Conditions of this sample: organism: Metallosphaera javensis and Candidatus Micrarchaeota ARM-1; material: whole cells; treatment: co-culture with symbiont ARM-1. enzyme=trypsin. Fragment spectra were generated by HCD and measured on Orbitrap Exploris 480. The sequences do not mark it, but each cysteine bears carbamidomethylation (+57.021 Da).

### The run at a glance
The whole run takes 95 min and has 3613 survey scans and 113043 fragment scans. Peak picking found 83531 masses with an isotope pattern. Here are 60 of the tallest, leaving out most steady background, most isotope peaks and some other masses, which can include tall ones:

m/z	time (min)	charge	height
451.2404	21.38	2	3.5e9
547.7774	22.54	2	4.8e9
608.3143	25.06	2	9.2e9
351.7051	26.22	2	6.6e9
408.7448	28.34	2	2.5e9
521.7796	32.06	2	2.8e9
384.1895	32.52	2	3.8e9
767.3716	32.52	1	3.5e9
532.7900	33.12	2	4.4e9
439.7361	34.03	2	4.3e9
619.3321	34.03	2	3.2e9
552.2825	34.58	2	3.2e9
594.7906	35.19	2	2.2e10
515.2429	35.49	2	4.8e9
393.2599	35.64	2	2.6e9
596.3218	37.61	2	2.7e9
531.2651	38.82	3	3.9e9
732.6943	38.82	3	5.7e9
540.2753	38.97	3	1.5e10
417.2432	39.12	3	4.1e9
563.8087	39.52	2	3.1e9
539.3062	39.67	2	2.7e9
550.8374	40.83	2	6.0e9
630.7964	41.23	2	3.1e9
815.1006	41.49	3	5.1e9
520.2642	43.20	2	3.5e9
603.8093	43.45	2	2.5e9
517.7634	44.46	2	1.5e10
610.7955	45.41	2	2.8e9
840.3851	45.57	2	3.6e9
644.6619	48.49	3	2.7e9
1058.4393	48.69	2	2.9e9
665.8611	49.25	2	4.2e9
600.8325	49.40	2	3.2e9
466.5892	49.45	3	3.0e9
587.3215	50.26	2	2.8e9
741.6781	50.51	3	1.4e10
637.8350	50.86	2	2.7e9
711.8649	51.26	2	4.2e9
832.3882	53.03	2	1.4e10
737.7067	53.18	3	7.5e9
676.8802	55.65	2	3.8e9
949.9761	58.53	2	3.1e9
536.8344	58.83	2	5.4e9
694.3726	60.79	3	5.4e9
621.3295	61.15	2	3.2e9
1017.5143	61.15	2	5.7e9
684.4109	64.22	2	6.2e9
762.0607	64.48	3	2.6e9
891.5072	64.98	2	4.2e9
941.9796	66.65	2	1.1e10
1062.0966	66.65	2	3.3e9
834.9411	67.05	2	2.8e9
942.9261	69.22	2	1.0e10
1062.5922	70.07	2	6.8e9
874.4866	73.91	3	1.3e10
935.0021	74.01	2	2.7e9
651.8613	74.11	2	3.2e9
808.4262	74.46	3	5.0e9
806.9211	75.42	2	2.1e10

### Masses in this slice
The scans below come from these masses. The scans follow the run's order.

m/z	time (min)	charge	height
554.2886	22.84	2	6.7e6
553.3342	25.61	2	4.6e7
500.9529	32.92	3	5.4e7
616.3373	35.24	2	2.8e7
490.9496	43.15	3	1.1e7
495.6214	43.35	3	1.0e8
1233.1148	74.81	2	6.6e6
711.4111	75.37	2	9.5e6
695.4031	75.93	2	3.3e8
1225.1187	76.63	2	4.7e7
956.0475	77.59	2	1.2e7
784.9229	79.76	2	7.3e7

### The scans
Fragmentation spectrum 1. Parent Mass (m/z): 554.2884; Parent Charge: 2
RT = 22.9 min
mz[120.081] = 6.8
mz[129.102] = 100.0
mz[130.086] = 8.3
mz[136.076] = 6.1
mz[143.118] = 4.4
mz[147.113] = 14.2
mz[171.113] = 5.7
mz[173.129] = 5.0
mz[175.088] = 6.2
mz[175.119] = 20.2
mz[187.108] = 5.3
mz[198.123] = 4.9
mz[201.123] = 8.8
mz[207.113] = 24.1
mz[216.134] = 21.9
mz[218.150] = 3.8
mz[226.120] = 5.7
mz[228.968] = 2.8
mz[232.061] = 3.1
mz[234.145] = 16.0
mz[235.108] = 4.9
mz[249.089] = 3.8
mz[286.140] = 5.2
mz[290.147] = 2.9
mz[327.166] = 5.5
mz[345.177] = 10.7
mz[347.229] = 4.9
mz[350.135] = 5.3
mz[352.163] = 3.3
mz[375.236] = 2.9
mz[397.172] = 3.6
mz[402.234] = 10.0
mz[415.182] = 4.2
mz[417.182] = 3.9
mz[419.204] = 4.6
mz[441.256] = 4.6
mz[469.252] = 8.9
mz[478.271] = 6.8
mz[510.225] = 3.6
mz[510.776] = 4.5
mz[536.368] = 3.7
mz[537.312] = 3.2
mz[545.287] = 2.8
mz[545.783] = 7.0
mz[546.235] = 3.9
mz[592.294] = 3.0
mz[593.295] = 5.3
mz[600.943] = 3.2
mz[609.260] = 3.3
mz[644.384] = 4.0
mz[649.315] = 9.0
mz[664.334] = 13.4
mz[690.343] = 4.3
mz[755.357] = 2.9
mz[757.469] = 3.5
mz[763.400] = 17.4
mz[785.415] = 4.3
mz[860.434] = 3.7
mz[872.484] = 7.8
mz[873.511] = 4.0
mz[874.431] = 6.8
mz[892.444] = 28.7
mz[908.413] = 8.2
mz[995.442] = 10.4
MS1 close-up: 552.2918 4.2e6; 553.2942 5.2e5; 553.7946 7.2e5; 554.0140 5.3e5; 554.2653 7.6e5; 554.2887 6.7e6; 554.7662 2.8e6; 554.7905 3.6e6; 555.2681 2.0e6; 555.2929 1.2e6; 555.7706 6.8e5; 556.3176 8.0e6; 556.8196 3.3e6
Fragment ions: y1 147.113, y2 234.145, y3 347.229, y4 478.271, y5 593.295, y6 664.334, y7 763.400, y8 892.444, y9^2 510.776, b2 216.134, b3 345.177, b8 874.431, y1-H2O 129.102, y1-NH3 130.086, b2-H2O 198.123, b3-H2O 327.166, p-H2O^2 545.287, VAD internal 286.140, EVAD internal 415.182, VADM internal 417.182
Interpretation: SKEVADMISK, probability 99%

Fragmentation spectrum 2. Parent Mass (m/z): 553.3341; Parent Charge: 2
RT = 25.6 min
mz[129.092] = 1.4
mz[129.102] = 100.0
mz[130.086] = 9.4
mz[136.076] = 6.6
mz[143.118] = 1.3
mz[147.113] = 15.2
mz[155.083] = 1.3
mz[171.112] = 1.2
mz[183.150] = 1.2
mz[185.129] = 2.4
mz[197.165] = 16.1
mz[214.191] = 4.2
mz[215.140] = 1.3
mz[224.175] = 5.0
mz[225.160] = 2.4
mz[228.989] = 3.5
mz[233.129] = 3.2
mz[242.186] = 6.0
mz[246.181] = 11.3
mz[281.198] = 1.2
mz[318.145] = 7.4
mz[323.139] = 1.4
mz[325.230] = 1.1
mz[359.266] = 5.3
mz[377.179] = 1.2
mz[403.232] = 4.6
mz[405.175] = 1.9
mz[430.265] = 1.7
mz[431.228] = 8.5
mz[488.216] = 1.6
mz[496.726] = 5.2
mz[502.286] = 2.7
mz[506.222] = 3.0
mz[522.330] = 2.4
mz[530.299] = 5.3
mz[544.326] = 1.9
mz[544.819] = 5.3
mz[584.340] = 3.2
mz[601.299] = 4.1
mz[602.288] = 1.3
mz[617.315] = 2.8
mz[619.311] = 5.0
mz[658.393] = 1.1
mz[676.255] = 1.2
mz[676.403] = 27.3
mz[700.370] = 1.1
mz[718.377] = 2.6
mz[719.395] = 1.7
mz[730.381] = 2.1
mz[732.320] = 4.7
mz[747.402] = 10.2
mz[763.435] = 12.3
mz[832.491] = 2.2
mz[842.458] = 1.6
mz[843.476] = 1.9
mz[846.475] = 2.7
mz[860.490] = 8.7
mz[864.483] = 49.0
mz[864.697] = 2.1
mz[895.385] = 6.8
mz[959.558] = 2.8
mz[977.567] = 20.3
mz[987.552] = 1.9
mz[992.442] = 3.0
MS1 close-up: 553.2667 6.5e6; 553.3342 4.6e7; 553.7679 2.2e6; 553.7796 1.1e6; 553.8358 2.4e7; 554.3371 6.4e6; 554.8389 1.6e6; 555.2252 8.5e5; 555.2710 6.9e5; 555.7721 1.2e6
Fragment ions: y1 147.113, y2 246.181, y3 359.266, y4 522.330, y6 676.403, y7 763.435, y8 864.483, y9 977.567, b2 242.186, b4 430.265, b6 584.340, b7 747.402, b8 860.490, b9 959.558, y1-H2O 129.102, y1-NH3 130.086, y8-H2O 846.475, b2-H2O 224.175, b2-NH3 225.160, b7-NH3 730.381, a2 214.191, a8 832.491, p-H2O^2 544.326, p-NH3^2 544.819, PG internal 155.083, IT internal 215.140, PGY internal 318.145, SPGY internal 405.175, PGYI internal 431.228, PGYIV internal 530.299, Y immonium 136.076
Interpretation: KITSPGYIVK, probability 99%

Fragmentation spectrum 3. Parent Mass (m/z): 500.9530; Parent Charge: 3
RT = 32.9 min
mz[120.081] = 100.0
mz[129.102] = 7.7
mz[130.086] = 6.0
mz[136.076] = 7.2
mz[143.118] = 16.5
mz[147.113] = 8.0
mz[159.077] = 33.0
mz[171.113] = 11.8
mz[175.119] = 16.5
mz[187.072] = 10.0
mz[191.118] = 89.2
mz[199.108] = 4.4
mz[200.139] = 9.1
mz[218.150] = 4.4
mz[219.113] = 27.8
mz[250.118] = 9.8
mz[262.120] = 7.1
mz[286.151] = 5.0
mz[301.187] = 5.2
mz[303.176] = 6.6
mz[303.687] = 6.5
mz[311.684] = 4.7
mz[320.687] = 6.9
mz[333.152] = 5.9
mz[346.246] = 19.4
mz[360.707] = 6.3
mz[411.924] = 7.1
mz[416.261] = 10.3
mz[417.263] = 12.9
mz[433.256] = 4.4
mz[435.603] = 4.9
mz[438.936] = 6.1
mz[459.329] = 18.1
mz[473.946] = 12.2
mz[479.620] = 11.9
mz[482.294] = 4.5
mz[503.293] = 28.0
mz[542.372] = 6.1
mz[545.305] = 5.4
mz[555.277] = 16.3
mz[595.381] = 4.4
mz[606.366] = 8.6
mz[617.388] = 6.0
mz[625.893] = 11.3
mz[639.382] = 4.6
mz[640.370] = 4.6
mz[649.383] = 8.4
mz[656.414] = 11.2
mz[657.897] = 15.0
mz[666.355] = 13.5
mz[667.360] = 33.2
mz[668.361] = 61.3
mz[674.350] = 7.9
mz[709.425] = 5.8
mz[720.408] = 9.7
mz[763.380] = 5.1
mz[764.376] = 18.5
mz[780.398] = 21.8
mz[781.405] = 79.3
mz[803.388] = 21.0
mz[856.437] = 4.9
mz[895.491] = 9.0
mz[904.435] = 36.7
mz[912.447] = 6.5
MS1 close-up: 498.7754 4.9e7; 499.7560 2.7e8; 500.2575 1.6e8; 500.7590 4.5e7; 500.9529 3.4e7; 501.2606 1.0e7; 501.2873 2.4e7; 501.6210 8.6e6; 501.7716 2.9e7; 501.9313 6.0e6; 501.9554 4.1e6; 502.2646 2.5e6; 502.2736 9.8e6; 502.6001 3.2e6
Fragment ions: y1 147.113, y3 346.246, y4 459.329, y5 606.366, y5^2 303.687, y6 720.408, y6^2 360.707, y11^2 657.897, y11^3 438.936, b2 187.072, b5 555.277, b6 668.361, b8 895.491, y1-H2O 129.102, y1-NH3 130.086, y6-CH4SO 656.414, y11-CH4SO^2 625.893, y11-NH3^2 649.383, a2 159.077, a6 640.370, p-CH4SO^3 479.620, PK[+14.0157]ELL internal 595.381, PK[+14.0157]ELLN internal 709.425
Interpretation: DAPK[+14.0157]ELLNM[+15.9949]IGK[+14.0157]K, probability 65% / DAPKE[+14.0157]LLNM[+15.9949]IGK[+14.0157]K, probability 20%
The peaks do not settle the modification site.

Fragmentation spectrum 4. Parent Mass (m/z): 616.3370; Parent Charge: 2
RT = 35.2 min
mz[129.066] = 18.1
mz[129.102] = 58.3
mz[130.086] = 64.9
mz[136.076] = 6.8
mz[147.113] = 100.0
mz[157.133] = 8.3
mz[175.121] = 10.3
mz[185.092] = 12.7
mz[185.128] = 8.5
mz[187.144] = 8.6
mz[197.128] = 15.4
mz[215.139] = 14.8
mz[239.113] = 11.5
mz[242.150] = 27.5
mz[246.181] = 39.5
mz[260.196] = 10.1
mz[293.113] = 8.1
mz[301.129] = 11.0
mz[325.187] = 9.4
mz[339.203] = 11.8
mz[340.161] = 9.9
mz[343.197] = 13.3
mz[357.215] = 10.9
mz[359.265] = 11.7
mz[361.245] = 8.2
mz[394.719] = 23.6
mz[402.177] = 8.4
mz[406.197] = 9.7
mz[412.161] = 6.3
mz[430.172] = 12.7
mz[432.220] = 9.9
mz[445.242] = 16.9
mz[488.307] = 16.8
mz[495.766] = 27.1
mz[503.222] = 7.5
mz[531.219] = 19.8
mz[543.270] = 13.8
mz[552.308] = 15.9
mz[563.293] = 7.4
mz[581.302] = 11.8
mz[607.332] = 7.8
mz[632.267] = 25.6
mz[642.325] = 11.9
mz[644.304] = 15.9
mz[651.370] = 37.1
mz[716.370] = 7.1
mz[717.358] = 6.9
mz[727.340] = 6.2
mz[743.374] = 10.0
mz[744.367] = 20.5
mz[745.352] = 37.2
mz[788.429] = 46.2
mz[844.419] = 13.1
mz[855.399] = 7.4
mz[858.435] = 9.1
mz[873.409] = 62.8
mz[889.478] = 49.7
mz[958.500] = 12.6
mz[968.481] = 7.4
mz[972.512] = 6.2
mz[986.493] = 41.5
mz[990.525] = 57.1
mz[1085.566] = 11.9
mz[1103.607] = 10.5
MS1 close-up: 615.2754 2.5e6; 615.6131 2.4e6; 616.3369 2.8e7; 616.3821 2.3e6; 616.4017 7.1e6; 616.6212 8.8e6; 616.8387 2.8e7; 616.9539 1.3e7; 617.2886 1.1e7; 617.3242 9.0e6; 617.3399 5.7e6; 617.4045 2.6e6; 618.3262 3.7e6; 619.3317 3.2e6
Fragment ions: y1 147.113, y2 246.181, y3 359.265, y4 488.307, y5 651.370, y6 788.429, y6^2 394.719, y7 889.478, y7^2 445.242, y8 990.525, y8^2 495.766, y9 1103.607, y9^2 552.308, b2 129.066, b3 242.150, b4 343.197, b6 581.302, b7 744.367, b8 873.409, b9 986.493, b10 1085.566, y1-H2O 129.102, y1-NH3 130.086, y8-H2O 972.512, b4-H2O 325.187, b6-H2O 563.293, b8-H2O 855.399, b9-H2O 968.481, a7 716.370, a9 958.500, p-H2O^2 607.332, AL-CO internal 157.133, AL internal 185.128, LT-CO internal 187.144, LT-H2O internal 197.128, LT internal 215.139, TH internal 239.113, YE internal 293.113, HY internal 301.129, TTH internal 340.161, THY internal 402.177, YEI internal 406.197, HYE-H2O internal 412.161, HYE internal 430.172, TTHY internal 503.222, THYE internal 531.219, Y immonium 136.076
Interpretation: GALTTHYEIVK, probability 99%

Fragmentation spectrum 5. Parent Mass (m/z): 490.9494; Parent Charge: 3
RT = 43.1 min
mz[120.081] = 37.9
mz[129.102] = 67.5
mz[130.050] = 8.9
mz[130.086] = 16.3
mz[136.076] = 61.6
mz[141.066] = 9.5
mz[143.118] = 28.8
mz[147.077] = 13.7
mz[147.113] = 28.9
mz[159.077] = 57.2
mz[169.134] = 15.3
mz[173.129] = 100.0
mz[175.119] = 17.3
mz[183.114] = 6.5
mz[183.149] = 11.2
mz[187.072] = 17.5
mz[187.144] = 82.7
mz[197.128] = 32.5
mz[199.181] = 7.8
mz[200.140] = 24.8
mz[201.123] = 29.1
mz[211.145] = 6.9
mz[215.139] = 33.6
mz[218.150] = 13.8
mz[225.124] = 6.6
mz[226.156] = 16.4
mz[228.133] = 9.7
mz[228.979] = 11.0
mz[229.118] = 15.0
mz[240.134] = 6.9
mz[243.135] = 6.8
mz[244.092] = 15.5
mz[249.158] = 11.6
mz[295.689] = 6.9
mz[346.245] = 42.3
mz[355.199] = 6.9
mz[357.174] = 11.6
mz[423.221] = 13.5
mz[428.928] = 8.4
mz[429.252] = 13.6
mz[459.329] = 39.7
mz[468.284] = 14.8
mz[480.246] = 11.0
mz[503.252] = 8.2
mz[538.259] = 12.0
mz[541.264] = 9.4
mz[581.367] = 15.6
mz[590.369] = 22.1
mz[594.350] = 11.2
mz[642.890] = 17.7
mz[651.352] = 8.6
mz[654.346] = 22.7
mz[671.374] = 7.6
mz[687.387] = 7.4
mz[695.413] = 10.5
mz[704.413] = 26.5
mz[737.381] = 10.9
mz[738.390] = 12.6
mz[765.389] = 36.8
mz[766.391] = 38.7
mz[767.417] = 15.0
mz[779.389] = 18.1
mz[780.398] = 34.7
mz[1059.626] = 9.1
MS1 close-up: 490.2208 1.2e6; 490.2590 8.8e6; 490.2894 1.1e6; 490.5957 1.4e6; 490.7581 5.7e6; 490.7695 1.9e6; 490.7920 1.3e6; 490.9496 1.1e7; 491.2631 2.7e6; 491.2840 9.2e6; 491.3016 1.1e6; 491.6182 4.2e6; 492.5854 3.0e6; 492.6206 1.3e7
Fragment ions: y1 147.113, y3 346.245, y4 459.329, y5 590.369, y5^2 295.689, y6 704.413, y9 1059.626, y11^2 642.890, y11^3 428.928, b2 187.072, b5 541.264, b6 654.346, y1-H2O 129.102, y1-NH3 130.086, y6-NH3 687.387, a2 159.077, PKE internal 355.199, PKEL internal 468.284, PKELL internal 581.367, PKELLN internal 695.413
Interpretation: DAPKELLNMIGK[+14.0157]K, probability 90%

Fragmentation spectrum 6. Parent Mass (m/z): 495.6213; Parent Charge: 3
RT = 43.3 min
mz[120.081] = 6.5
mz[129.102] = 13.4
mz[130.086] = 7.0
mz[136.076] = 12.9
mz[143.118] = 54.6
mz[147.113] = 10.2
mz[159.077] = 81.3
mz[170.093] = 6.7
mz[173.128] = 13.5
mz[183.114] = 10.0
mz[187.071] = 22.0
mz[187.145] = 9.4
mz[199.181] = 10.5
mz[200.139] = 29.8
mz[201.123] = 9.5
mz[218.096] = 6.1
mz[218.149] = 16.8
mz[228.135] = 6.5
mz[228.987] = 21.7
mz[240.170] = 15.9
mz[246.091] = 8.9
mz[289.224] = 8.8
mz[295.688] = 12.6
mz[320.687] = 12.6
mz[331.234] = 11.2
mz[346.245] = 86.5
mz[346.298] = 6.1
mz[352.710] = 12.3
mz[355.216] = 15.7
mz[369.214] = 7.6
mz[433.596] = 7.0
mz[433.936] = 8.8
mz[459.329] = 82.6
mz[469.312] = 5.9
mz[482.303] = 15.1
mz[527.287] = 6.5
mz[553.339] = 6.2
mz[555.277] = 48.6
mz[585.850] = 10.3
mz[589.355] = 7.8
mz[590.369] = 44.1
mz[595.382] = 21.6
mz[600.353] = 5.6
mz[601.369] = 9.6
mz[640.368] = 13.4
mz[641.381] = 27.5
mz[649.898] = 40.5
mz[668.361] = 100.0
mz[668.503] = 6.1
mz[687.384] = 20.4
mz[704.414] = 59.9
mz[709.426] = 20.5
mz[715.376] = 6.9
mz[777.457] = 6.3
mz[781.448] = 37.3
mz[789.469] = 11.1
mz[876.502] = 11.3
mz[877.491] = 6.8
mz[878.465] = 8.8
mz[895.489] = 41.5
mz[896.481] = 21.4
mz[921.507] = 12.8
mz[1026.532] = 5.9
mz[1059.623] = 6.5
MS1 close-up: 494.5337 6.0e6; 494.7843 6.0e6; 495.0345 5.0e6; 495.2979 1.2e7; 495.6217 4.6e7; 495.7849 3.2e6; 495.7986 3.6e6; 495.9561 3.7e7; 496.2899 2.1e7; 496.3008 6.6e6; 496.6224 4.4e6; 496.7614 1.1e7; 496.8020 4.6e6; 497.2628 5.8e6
Compared with scan 5, the neutral mass is about 14.02 Da heavier. The peaks in common include that scan's b2, y1, y3, y4, y5, y5^2, y6 and y9. Moved by the same mass, divided by the ion's charge: scan 5's b5 to 555.277, b6 to 668.361, y11^2 to 649.898.
Fragment ions: y1 147.113, y2 289.224, y3 346.245, y4 459.329, y5 590.369, y5^2 295.688, y6 704.414, y6^2 352.710, y9 1059.623, y10^2 601.369, y11^2 649.898, b2 187.071, b5 555.277, b6 668.361, b7 781.448, b8 895.489, b9 1026.532, y1-H2O 129.102, y1-NH3 130.086, y6-NH3 687.384, y11-NH3^2 641.381, b8-NH3 878.465, a2 159.077, a6 640.368, GK[+14.0157] internal 200.139, NM-CO internal 218.096, LN internal 228.135, PK[+14.0157] internal 240.170, NM internal 246.091, PK[+14.0157]E internal 369.214, PK[+14.0157]ELL internal 595.382, PK[+14.0157]ELLN internal 709.426
Interpretation: DAPK[+14.0157]ELLNMIGK[+14.0157]K, probability 85%

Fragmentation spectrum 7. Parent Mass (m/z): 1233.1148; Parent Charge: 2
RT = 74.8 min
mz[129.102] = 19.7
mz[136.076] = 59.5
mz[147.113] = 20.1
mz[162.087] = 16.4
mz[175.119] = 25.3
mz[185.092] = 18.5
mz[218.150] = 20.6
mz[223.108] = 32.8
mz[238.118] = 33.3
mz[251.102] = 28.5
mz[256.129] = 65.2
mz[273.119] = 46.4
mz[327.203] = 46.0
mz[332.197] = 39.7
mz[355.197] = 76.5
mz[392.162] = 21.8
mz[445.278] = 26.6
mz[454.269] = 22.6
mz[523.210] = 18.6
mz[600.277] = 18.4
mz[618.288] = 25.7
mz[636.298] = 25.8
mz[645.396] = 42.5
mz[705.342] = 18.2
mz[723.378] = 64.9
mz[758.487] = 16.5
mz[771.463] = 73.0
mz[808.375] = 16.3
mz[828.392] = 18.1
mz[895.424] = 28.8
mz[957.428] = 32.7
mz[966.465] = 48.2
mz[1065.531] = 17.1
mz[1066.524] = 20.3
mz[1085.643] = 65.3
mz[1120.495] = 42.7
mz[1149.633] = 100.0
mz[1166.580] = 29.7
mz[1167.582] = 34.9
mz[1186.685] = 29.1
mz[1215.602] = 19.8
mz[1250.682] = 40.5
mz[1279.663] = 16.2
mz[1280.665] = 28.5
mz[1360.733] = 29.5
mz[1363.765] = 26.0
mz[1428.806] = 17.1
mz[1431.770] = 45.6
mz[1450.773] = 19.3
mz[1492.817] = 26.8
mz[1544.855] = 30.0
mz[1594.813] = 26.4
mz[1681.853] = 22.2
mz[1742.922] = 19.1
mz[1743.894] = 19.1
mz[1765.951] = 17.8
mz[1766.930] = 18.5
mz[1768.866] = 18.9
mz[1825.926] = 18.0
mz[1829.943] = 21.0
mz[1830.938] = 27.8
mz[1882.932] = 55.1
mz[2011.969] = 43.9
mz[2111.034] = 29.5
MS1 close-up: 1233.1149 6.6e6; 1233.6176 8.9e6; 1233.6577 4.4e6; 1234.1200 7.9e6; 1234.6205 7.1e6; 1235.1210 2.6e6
Fragment ions: none
Interpretation: no reliable match

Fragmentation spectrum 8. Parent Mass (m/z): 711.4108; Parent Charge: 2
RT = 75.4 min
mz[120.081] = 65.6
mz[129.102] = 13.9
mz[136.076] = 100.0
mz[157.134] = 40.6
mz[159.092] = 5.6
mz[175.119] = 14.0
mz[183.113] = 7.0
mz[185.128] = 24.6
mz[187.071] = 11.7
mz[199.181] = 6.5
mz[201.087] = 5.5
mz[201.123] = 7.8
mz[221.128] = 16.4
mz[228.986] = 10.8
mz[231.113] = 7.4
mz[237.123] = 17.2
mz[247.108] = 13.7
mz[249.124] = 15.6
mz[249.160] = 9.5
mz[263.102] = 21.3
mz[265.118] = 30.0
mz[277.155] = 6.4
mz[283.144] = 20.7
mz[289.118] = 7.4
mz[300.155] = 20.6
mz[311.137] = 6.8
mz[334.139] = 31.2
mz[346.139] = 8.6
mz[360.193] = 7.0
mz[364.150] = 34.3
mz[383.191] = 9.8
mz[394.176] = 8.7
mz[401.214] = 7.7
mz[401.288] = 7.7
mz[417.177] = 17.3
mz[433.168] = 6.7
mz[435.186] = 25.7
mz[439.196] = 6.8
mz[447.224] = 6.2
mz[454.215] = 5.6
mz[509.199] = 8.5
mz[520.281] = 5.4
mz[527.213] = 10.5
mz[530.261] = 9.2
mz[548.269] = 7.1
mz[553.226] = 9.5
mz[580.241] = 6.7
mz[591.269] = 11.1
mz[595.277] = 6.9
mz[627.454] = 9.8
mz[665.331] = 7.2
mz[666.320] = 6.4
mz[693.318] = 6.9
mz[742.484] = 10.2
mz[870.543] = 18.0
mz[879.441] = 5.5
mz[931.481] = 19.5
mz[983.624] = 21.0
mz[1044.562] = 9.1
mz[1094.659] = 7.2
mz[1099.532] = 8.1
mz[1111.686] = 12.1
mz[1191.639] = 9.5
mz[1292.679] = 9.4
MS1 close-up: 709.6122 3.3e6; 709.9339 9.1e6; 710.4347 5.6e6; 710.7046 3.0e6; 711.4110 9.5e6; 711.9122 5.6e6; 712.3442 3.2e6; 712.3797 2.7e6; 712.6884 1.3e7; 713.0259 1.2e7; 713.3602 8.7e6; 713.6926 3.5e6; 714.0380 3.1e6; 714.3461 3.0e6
Fragment ions: y1 175.119, y3 401.288, y5 627.454, y6 742.484, y7 870.543, y8 983.624, y9 1111.686, b2 311.137, b3 439.196, y9-NH3 1094.659, a2 283.144, F immonium 120.081, Y immonium 136.076
Interpretation: FYQLQDLILLR, probability 99%

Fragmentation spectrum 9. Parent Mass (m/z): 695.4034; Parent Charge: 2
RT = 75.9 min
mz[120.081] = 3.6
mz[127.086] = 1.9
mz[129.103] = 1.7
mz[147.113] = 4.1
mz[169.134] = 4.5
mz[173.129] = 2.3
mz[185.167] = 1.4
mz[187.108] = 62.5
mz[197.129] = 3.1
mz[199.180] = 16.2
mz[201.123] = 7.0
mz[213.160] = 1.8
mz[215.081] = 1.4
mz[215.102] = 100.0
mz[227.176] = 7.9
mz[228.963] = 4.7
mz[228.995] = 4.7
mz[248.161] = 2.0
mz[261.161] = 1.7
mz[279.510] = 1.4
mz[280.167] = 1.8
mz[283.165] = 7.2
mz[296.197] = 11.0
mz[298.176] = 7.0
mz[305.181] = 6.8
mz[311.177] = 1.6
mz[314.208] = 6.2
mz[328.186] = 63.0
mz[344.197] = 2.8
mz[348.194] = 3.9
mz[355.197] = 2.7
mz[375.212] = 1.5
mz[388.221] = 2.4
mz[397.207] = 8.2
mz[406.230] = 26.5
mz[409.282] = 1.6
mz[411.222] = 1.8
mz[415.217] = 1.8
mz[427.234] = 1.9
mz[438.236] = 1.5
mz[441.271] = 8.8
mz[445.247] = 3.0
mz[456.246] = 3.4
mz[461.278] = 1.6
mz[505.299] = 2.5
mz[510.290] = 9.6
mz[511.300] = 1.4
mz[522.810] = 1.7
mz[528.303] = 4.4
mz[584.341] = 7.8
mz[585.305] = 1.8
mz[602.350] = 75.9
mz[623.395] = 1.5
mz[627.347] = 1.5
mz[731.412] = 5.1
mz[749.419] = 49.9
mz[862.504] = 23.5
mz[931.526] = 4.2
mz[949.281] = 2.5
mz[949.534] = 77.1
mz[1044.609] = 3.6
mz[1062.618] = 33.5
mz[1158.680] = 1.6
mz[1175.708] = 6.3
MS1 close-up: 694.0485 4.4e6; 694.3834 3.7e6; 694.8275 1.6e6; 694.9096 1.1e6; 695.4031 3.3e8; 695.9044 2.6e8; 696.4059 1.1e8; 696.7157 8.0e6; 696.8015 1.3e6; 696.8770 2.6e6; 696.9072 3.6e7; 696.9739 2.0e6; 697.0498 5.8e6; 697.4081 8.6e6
Fragment ions: y1 147.113, y2 248.161, y3 305.181, y4 406.230, y5 505.299, y6 602.350, y7 749.419, y7^2 375.212, y8 862.504, y9 949.534, y10 1062.618, y11 1175.708, b2 215.102, b3 328.186, b4 441.271, b5 528.303, y1-H2O 129.103, y4-H2O 388.221, y6-H2O 584.341, y7-H2O 731.412, y9-H2O 931.526, y10-H2O 1044.609, y10-H2O^2 522.810, y11-NH3 1158.680, b5-H2O 510.290, a2 187.108, PV-CO internal 169.134, LS-CO internal 173.129, VL-CO internal 185.167, PV internal 197.129, LL-CO internal 199.180, LS internal 201.123, VL internal 213.160, LL internal 227.176, LF internal 261.161, PVT-H2O internal 280.167, LLS-H2O internal 296.197, PVT internal 298.176, LLS internal 314.208, FPV internal 344.197, SLF internal 348.194, PVTG internal 355.197, SLFP internal 445.247, PVTGT internal 456.246, LSLF internal 461.278, F immonium 120.081
Interpretation: DVLLSLFPVTGTK, probability 99%

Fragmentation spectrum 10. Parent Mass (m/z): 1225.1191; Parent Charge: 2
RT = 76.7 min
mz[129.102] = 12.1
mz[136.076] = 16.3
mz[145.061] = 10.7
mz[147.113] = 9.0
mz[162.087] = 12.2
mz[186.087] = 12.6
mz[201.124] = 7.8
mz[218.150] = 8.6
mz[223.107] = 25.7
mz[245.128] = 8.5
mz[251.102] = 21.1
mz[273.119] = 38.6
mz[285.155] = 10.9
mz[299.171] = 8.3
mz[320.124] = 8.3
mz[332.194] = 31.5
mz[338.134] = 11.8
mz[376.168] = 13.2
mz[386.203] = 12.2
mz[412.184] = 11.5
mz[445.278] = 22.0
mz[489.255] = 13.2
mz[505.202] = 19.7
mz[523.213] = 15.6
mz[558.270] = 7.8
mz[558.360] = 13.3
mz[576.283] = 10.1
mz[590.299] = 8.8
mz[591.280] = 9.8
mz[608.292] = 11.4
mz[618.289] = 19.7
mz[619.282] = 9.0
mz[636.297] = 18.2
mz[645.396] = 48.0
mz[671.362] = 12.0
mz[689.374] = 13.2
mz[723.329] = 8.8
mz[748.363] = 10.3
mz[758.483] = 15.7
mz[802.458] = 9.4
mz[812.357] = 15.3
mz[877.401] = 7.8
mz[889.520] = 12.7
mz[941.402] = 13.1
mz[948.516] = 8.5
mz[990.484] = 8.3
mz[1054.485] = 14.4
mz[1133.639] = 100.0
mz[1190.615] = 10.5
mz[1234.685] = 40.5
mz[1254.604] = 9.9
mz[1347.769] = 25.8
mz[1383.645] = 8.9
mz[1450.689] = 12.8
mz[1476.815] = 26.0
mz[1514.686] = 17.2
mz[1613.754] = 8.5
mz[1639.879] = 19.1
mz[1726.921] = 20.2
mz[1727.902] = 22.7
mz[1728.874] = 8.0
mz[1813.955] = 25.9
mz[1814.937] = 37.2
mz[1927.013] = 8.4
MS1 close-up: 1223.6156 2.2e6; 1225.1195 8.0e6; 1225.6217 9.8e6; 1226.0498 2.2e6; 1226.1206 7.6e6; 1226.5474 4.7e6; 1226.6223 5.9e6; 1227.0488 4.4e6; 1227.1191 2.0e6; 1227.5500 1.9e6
Fragment ions: none
Interpretation: no reliable match

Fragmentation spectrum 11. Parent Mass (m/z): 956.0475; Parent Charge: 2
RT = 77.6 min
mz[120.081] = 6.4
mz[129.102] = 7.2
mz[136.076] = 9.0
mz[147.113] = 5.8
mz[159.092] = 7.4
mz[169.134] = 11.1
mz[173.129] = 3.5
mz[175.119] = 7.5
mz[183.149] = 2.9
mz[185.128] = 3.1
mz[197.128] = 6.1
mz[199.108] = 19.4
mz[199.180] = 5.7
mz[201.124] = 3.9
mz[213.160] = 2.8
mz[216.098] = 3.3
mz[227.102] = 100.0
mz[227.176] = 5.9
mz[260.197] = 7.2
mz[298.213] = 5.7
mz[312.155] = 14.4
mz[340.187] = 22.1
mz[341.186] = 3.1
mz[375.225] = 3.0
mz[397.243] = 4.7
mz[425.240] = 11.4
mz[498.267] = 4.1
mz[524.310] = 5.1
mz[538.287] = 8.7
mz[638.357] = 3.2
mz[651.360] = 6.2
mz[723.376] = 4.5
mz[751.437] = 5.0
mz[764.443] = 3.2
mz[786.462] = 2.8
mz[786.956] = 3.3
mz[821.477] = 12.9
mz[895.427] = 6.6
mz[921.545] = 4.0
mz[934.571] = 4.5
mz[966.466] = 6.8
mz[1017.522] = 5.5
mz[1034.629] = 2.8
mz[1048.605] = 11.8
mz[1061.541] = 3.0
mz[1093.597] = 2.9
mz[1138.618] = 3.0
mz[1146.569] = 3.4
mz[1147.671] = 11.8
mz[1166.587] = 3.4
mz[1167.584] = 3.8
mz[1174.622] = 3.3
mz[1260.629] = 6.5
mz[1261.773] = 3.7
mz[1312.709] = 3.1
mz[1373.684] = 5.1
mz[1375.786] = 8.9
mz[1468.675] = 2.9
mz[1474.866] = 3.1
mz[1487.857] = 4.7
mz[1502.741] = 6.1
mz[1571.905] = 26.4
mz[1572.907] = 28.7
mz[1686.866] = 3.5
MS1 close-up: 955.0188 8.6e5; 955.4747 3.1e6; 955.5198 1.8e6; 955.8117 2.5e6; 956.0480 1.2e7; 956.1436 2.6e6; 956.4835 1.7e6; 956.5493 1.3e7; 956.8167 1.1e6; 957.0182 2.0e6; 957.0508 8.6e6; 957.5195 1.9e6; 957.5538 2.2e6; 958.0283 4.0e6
Fragment ions: y1 147.113, y2 260.197, y3 375.225, y4 538.287, y7 821.477, y9 1048.605, y10 1147.671, y12 1375.786, y14 1571.905, y14^2 786.462, b2 227.102, b3 340.187, y1-H2O 129.102, a2 199.108, PV-CO internal 169.134, PV internal 197.128, LI-CO internal 199.180, IV internal 213.160, LI internal 227.176, PVD internal 312.155, IPVD internal 425.240, PVDIV internal 524.310, Y immonium 136.076, y14^2 13C 786.956, y14 13C 1572.907
Interpretation: PEIPVDIVNLGLIYDLK, probability 99%

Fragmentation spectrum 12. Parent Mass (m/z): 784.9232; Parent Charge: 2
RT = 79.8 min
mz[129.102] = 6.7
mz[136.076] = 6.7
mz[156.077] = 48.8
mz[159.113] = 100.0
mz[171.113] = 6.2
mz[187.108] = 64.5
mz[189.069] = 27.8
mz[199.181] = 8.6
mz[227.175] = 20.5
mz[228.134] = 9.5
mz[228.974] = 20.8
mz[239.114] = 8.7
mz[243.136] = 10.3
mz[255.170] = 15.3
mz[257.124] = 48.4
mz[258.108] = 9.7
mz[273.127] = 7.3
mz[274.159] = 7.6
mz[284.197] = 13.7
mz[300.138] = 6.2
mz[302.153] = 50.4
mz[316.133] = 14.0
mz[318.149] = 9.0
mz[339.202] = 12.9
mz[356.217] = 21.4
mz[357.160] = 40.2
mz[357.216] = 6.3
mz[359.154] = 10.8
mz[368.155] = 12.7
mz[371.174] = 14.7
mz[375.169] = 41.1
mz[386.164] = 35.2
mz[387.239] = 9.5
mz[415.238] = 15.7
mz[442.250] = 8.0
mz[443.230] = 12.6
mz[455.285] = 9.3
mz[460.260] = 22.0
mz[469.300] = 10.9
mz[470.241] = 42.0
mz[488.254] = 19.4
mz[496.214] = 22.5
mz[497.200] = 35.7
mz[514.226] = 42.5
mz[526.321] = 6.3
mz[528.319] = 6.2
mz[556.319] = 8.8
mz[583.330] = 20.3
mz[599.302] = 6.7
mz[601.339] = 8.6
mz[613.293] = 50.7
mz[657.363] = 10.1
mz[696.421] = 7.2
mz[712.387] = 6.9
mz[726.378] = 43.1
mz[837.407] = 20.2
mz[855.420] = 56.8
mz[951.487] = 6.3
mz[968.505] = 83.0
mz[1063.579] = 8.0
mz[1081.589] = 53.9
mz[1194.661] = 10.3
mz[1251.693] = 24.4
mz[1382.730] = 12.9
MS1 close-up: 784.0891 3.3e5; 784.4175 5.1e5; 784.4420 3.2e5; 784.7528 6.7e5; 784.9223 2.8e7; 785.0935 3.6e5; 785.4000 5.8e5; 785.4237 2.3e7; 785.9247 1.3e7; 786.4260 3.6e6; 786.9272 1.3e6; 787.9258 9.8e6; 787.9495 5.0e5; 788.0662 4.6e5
Fragment ions: y1 156.077, y2 257.124, y3 386.164, y4 514.226, y5 613.293, y6 726.378, y7 855.420, y8 968.505, y9 1081.589, y11 1251.693, y12 1382.730, b2 187.108, b3 318.149, b4 375.169, b5 488.254, b6 601.339, y2-H2O 239.114, y3-H2O 368.155, y4-H2O 496.214, y4-NH3 497.200, y7-H2O 837.407, y8-NH3 951.487, y9-H2O 1063.579, b3-H2O 300.138, b4-H2O 357.160, b5-H2O 470.241, b6-H2O 583.330, a2 159.113, a5 460.260, GL internal 171.113, MG internal 189.069, LL-CO internal 199.181, LL internal 227.175, VQ internal 228.134, LE internal 243.136, QE internal 258.108, GLL internal 284.197, MGL internal 302.153, LLE internal 356.217, QET internal 359.154, MGLL internal 415.238, LELV internal 455.285, LLLE internal 469.300
Interpretation: SVMGLLLELVQETH, probability 99%

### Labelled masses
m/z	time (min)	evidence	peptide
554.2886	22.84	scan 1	SKEVADMISK
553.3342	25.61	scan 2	KITSPGYIVK
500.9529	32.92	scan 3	DAPK[+14.0157]ELLNM[+15.9949]IGK[+14.0157]K (site uncertain)
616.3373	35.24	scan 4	GALTTHYEIVK
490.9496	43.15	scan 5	DAPKELLNMIGK[+14.0157]K
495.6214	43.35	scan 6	DAPK[+14.0157]ELLNMIGK[+14.0157]K
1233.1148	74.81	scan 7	no label
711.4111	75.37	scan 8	FYQLQDLILLR
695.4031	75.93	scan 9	DVLLSLFPVTGTK
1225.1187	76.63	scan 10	no label
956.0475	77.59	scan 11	PEIPVDIVNLGLIYDLK
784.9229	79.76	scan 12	SVMGLLLELVQETH